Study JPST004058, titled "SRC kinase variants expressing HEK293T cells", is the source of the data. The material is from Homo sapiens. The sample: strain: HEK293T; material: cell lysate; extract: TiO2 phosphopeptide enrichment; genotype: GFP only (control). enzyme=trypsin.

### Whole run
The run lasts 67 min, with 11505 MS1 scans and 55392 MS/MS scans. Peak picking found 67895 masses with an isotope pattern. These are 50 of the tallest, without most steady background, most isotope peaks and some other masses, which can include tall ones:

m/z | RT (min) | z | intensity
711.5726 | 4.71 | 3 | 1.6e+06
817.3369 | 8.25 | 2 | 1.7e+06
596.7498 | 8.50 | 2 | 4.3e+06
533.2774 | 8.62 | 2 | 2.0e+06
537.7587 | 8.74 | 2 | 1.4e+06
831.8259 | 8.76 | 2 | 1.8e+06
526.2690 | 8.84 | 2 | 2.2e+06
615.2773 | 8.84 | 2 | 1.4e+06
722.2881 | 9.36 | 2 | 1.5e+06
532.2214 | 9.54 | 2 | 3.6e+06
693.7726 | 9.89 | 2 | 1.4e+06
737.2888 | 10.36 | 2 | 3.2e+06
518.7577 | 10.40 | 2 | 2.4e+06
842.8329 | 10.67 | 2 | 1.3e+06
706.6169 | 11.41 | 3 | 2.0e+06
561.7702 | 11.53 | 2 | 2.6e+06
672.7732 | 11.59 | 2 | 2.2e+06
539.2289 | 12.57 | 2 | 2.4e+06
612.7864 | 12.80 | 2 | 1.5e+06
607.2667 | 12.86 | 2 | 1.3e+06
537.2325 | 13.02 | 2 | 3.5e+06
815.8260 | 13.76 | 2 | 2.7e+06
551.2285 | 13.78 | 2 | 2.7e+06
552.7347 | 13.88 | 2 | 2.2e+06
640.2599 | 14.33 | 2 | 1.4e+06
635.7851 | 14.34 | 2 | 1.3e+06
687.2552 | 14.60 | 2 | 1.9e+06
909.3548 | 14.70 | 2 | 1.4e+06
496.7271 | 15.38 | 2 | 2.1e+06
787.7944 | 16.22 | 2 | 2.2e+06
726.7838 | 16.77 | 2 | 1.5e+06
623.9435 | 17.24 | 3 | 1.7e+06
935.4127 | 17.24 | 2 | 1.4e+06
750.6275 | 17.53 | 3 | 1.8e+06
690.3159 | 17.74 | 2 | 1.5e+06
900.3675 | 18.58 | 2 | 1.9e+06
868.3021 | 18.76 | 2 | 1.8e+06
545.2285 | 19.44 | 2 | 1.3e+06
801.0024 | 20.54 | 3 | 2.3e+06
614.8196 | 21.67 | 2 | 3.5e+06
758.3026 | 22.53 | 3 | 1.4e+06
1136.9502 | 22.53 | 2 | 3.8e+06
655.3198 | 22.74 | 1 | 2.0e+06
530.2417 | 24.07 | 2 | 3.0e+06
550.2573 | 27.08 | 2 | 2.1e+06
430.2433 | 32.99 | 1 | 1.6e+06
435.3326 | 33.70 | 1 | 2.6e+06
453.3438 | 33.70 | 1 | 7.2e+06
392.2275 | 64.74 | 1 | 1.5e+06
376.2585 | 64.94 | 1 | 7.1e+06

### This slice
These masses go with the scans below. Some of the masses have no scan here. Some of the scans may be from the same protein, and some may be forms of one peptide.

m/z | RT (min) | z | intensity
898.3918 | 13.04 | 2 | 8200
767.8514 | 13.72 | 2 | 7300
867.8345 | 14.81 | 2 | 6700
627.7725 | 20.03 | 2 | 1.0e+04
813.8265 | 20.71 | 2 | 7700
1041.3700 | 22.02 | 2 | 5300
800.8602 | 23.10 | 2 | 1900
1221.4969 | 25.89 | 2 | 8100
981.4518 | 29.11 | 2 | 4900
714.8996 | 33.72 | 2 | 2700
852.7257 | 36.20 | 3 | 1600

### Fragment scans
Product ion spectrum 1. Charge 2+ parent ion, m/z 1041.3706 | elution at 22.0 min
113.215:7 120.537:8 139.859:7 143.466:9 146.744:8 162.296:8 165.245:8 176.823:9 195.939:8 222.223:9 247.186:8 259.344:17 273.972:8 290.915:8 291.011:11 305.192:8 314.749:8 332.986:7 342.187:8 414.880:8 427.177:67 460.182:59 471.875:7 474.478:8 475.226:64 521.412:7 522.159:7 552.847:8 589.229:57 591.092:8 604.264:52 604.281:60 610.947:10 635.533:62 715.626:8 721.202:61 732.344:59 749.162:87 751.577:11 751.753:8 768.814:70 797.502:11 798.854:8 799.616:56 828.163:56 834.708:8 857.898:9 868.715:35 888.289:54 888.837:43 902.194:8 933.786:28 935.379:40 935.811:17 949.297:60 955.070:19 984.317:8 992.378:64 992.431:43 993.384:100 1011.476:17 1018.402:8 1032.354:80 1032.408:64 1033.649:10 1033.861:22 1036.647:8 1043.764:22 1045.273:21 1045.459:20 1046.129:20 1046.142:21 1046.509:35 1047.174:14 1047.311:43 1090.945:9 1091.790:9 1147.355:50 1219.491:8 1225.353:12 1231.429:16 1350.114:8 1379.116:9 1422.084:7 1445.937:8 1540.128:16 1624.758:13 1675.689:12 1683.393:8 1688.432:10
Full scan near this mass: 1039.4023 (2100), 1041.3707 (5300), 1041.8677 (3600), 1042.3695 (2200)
Proposed peptide: IAC[+57.0215]DEEFS[+79.9663]DSEDEGEGGR
Assignment confidence: very likely
Fragment matches: 460.18 is b4, 475.23 is y5, 589.23 is b5, 604.26 is y6, 935.38 is y9, 949.30 is y16 2+, 992.38 is precursor-H3PO4 2+, 1032.35 is b8, 1147.36 is b9

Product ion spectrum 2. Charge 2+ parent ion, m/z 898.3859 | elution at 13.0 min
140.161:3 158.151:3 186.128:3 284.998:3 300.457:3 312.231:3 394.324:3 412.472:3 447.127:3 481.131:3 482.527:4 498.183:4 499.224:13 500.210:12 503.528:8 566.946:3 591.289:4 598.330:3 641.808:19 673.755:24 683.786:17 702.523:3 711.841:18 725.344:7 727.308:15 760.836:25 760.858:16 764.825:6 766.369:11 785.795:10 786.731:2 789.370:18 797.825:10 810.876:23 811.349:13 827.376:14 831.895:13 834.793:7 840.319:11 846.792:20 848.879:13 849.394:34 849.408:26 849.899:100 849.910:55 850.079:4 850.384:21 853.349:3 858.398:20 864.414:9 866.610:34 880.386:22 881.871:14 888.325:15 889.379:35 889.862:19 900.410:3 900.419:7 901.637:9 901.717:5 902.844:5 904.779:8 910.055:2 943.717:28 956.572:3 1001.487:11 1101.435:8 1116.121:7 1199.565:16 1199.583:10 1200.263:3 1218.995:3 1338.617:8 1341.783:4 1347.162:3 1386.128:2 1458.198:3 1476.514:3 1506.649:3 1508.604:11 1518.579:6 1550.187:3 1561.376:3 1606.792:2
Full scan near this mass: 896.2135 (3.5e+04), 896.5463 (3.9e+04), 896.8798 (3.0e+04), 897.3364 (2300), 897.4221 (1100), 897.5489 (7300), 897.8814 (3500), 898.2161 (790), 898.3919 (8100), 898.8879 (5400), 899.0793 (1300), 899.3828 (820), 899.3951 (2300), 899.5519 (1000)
Proposed peptide: SSTPGS[+79.9663]PTHVSSGSNASR
Assignment confidence: very likely
Fragment matches: 499.22 is b6-H3PO4, 591.29 is y6, 683.79 is y13 2+, 711.84 is y15-H3PO4 2+, 760.84 is y15 2+, 811.35 is y16 2+, 849.39 is precursor-H3PO4 2+, 864.41 is y9, 889.38 is precursor-H2O 2+, 889.86 is precursor-NH3 2+, 1001.49 is y10, 1199.58 is y12

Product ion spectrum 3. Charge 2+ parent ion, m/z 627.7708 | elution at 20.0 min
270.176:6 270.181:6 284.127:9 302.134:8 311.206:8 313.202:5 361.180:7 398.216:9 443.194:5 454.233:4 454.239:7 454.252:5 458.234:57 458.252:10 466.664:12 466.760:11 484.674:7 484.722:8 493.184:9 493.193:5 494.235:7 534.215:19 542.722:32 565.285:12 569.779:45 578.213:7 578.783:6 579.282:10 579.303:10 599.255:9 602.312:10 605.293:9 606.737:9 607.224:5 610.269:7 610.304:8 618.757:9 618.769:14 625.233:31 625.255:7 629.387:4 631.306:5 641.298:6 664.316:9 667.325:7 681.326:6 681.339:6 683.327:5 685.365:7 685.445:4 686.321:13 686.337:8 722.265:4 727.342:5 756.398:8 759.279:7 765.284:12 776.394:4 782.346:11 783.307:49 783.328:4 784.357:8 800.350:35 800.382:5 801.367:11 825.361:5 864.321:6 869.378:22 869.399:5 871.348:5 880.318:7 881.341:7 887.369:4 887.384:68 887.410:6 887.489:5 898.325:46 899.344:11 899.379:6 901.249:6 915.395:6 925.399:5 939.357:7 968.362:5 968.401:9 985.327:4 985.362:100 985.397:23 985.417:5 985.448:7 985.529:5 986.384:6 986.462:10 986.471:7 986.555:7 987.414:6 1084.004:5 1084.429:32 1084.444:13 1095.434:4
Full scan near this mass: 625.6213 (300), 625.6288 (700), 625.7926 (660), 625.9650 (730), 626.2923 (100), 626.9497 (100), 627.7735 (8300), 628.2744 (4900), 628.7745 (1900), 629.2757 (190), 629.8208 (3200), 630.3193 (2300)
Proposed peptide: GLVSDGTS[+79.9663]PGER
Assignment confidence: near certain
Fragment matches: 270.18 is b3, 302.13 is int(VSD), 361.18 is y3, 454.23 is b5-H2O, 458.23 is y4, 484.67 is y9-NH3 2+, 493.18 is y9 2+, 542.72 is y10 2+, 578.78 is precursor-H3PO4 2+, 599.26 is y11 2+, 607.22 is y5-H2O, 618.77 is precursor-H2O 2+, 625.23 is y5, 765.28 is y7-H2O, 783.31 is y7, 800.35 is y8-H3PO4, 880.32 is y8-H2O, 887.38 is y9-H3PO4, 898.33 is y8, 985.36 is y9, 1084.43 is y10

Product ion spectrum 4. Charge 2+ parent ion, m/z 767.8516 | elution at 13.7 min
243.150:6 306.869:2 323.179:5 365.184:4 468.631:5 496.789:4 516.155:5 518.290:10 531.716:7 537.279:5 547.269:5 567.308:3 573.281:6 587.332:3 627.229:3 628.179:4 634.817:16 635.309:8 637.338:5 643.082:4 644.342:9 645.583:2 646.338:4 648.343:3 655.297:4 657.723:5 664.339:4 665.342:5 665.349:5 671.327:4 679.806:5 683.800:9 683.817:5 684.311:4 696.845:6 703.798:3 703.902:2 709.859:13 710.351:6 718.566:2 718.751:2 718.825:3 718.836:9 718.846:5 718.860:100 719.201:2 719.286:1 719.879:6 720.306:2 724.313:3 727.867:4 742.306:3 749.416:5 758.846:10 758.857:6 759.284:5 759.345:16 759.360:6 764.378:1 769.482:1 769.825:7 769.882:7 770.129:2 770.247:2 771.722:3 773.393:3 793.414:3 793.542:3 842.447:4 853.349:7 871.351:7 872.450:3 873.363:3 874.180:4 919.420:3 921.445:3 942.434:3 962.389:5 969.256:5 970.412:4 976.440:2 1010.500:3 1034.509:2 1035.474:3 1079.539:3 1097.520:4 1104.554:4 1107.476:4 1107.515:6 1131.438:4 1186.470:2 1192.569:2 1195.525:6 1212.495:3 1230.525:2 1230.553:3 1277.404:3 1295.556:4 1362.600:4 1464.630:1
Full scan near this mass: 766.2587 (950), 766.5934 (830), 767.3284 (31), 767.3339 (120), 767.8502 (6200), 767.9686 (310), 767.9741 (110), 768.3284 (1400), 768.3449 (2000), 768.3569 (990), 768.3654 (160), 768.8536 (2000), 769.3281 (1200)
Proposed peptide: PAATSHVEGS[+79.9663]GGVSAK
Assignment confidence: near certain
Fragment matches: 518.29 is y6, 634.82 is y14-H3PO4 2+, 664.34 is b7, 683.80 is y14 2+, 718.86 is precursor-H3PO4 2+, 742.31 is y8, 871.35 is y9, 872.45 is y10-H3PO4, 919.42 is b10-H3PO4, 970.41 is y10, 976.44 is b11-H3PO4, 1107.48 is y11, 1131.44 is b12, 1212.50 is b13-H2O, 1295.56 is y13

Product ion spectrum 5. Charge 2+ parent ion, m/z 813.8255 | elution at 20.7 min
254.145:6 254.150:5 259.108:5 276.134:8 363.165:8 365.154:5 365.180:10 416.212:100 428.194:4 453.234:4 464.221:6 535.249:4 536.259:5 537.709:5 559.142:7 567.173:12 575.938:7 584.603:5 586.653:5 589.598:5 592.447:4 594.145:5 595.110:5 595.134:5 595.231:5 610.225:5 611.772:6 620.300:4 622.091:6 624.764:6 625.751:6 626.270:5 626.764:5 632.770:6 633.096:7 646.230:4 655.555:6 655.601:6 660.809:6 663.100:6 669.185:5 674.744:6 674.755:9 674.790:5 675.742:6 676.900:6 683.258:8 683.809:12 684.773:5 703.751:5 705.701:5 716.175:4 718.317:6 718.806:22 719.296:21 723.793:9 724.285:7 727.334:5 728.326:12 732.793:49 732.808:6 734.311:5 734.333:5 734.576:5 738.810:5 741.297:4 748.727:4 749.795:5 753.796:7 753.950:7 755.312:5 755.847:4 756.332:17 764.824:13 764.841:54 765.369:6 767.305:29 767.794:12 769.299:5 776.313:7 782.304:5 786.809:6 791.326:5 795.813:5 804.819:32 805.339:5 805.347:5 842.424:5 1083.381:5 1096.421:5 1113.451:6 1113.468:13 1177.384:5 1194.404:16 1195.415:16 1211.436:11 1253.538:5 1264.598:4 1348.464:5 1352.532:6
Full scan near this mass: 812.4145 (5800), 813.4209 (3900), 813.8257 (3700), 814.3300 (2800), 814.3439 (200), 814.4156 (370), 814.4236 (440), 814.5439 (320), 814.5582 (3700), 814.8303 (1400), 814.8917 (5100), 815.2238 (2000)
Proposed peptide: QFSTAS[+79.9663]DHEQPGVSG
Assignment confidence: very likely
Fragment matches: 254.15 is int(PGV), 259.11 is b2-NH3, 276.13 is b2, 363.17 is b3, 416.21 is y5, 535.25 is b5, 646.23 is b11-NH3 2+, 674.74 is b12-NH3 2+, 683.26 is b12 2+, 683.81 is b13-H3PO4 2+, 719.30 is b7-H3PO4, 723.79 is b13-H2O 2+, 724.29 is b13-NH3 2+, 732.79 is b13 2+, 749.80 is y14 2+, 764.84 is precursor-H3PO4 2+, 767.31 is b14-H2O 2+, 767.79 is b14-NH3 2+, 776.31 is b14 2+, 804.82 is precursor-H2O 2+, 1083.38 is b9, 1113.45 is b10-H3PO4, 1194.40 is b10-NH3, 1195.42 is b10-NH3 M+1, 1211.44 is b10, 1253.54 is y13-H3PO4, 1348.46 is b12-NH3

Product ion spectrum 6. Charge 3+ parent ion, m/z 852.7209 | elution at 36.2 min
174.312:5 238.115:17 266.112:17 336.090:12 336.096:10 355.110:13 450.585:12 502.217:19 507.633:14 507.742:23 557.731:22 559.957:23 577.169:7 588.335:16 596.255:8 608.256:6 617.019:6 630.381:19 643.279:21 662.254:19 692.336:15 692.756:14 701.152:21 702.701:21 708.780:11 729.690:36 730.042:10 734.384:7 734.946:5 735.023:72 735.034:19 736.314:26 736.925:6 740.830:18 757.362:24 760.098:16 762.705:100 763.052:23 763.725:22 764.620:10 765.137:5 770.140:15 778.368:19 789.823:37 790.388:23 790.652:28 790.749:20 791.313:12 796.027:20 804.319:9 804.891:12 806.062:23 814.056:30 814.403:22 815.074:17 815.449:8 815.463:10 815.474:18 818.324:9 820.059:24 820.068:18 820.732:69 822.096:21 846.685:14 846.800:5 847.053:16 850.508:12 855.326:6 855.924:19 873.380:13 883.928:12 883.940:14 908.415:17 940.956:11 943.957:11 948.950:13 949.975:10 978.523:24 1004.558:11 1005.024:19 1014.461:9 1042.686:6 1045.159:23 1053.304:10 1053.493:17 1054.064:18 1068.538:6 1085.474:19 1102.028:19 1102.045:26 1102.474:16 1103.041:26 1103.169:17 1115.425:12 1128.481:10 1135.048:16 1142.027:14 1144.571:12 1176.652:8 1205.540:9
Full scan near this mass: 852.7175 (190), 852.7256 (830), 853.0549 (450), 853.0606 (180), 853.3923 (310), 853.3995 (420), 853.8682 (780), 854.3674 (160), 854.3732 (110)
Proposed peptide: ATT[+79.9663]PPNQGRPDS[+79.9663]PVYANLQELK
Assignment confidence: likely
Other possibilities: AT[+79.9663]TPPNQGRPDS[+79.9663]PVYANLQELK (long shot)
Fragment matches, assuming the first: 336.10 is b3-H2O, 502.22 is b9 2+, 608.26 is b11 2+, 630.38 is y5, 662.25 is b6, 692.34 is b7-H3PO4, 735.02 is y19 3+, 740.83 is b14-H3PO4 2+, 789.82 is b14 2+, 815.46 is y7, 820.07 is precursor-H3PO4 3+, 847.05 is precursor-NH3 3+, 883.93 is y15 2+, 978.52 is y8, 1053.49 is y18 2+, 1102.03 is y19 2+, 1205.54 is b21 2+

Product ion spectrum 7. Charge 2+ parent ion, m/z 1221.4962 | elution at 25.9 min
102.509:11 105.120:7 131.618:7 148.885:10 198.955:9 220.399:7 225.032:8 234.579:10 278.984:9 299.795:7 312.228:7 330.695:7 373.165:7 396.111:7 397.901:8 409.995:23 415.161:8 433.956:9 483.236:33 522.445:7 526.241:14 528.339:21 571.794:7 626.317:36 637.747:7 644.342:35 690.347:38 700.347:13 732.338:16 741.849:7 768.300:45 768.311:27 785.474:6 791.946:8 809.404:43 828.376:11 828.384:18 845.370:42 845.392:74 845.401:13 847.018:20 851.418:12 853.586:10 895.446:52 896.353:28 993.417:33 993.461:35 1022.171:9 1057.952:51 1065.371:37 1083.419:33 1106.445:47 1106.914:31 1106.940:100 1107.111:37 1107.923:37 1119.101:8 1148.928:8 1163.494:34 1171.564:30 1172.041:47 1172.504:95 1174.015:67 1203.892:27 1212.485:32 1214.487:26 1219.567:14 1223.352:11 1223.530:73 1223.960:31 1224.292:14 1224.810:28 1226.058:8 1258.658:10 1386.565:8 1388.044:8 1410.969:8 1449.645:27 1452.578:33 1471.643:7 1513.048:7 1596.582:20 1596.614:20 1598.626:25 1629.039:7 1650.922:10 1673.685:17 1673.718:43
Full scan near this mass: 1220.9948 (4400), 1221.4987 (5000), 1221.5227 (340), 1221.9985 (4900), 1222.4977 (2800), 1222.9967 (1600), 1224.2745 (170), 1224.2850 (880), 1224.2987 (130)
Proposed peptide: no peptide assigned

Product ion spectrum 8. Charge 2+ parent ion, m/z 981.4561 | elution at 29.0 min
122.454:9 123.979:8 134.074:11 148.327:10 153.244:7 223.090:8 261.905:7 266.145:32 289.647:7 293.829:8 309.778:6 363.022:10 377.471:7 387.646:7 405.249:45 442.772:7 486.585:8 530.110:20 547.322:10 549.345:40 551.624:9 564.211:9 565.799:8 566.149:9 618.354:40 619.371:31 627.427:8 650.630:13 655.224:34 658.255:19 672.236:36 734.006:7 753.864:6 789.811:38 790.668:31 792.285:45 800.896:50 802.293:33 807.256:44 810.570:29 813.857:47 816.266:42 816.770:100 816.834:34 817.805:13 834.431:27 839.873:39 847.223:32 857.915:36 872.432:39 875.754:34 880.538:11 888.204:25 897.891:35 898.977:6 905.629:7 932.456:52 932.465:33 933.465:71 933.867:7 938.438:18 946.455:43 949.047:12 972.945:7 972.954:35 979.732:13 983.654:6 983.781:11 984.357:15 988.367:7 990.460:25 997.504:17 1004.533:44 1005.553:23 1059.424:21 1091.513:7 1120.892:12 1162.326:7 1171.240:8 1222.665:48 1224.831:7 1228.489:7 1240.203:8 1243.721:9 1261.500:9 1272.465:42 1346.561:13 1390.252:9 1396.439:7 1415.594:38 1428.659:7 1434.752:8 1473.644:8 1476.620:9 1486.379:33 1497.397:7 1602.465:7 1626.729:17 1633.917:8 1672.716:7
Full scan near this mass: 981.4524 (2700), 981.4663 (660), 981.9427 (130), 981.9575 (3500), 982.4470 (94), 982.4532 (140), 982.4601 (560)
Proposed peptide: APPAPLAAS[+79.9663]EVTNSNSAER
Assignment confidence: long shot
Other possibilities: APPAPLAASEVTNSNS[+79.9663]AER (long shot); APPAPLAASEVTNS[+79.9663]NSAER (long shot); APPAPLAASEVT[+79.9663]NSNSAER (long shot)
Fragment matches, assuming the first: 266.15 is b3, 547.32 is b6, 618.35 is b7, 839.87 is y16-H2O 2+, 932.47 is precursor-H3PO4 2+, 972.95 is precursor-NH3 2+, 1415.59 is y13

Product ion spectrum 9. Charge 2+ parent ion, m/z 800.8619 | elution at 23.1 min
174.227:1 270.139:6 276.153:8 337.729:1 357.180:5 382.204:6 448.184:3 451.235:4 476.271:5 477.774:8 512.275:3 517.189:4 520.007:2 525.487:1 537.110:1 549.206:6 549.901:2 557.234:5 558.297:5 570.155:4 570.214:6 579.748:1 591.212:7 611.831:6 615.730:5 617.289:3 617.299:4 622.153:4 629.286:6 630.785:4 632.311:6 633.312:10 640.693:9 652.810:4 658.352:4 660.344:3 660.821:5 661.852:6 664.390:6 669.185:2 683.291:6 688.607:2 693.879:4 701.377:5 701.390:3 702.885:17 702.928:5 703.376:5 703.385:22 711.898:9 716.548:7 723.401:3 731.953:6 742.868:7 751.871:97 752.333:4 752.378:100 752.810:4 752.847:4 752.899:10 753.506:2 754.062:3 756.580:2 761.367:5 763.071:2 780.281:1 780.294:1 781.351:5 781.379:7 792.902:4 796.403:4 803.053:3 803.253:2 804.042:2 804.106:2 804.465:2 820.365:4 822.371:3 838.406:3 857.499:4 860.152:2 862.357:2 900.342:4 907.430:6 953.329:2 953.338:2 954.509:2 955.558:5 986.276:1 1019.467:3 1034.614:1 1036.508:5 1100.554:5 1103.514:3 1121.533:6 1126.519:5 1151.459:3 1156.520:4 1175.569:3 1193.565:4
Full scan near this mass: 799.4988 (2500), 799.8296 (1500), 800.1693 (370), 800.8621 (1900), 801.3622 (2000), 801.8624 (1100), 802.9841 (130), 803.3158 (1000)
Proposed peptide: S[+79.9663]IGAAS[+79.9663]PRPQSLEK
Assignment confidence: near certain
Fragment matches: 276.15 is y2, 382.20 is b5-H3PO4, 476.27 is y4, 477.77 is y8 2+, 512.28 is y9-H3PO4 2+, 549.21 is b6-H3PO4, 611.83 is y12-H3PO4 2+, 632.31 is y11 2+, 660.82 is y12 2+, 701.38 is y6, 751.87 is precursor-H3PO4 2+, 752.38 is precursor-H3PO4 2+ M+1, 857.50 is y7, 900.34 is b8, 1103.51 is y9-H2O, 1121.53 is y9, 1175.57 is y10-NH3

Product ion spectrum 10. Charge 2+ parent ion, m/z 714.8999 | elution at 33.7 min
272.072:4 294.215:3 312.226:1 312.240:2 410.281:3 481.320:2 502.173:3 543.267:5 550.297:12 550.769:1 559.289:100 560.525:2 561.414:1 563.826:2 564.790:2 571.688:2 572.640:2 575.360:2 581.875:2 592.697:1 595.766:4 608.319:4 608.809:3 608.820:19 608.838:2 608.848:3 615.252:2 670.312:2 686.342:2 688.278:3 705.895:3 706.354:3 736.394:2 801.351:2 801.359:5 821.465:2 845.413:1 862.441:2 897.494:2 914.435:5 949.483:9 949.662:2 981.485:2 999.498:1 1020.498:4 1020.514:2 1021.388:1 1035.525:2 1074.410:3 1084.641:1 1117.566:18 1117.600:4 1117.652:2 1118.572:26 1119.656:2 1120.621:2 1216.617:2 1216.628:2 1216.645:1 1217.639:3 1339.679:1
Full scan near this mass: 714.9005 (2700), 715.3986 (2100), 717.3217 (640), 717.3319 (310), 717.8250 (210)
Proposed peptide: LVVPASQC[+57.0215]GSLIGK
Assignment confidence: very likely
Fragment matches: 294.22 is b3-H2O, 312.23 is b3, 550.77 is y11-NH3 2+, 559.29 is y11 2+, 608.82 is y12 2+, 705.90 is precursor-H2O 2+, 845.41 is y8-NH3, 862.44 is y8, 949.48 is y9, 981.49 is b10-H2O, 999.50 is b10, 1020.51 is y10, 1117.57 is y11, 1216.63 is y12, 1217.64 is y12 M+1

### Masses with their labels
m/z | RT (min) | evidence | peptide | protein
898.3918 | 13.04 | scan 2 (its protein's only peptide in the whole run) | SSTPGS[+79.9663]PTHVSSGSNASR | HAPSTR1 (rests on one peptide)
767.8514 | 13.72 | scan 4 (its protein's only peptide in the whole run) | PAATSHVEGS[+79.9663]GGVSAK | ZNF512 (rests on one peptide)
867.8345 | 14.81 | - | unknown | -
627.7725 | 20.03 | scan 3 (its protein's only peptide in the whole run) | GLVSDGTS[+79.9663]PGER | SH2B1 (rests on one peptide)
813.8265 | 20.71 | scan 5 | QFSTAS[+79.9663]DHEQPGVSG | TBC1D9B
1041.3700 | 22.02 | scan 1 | IAC[+57.0215]DEEFS[+79.9663]DSEDEGEGGR | HDAC2
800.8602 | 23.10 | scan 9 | S[+79.9663]IGAAS[+79.9663]PRPQSLEK | NSD1
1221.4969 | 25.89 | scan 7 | unknown | -
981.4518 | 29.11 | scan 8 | APPAPLAAS[+79.9663]EVTNSNSAER (only a guess) | LEMD3, if the peptide is right
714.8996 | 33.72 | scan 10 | LVVPASQC[+57.0215]GSLIGK | PCBP2 (or a close relative)
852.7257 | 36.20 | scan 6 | ATT[+79.9663]PPNQGRPDS[+79.9663]PVYANLQELK (site uncertain) | ARHGAP12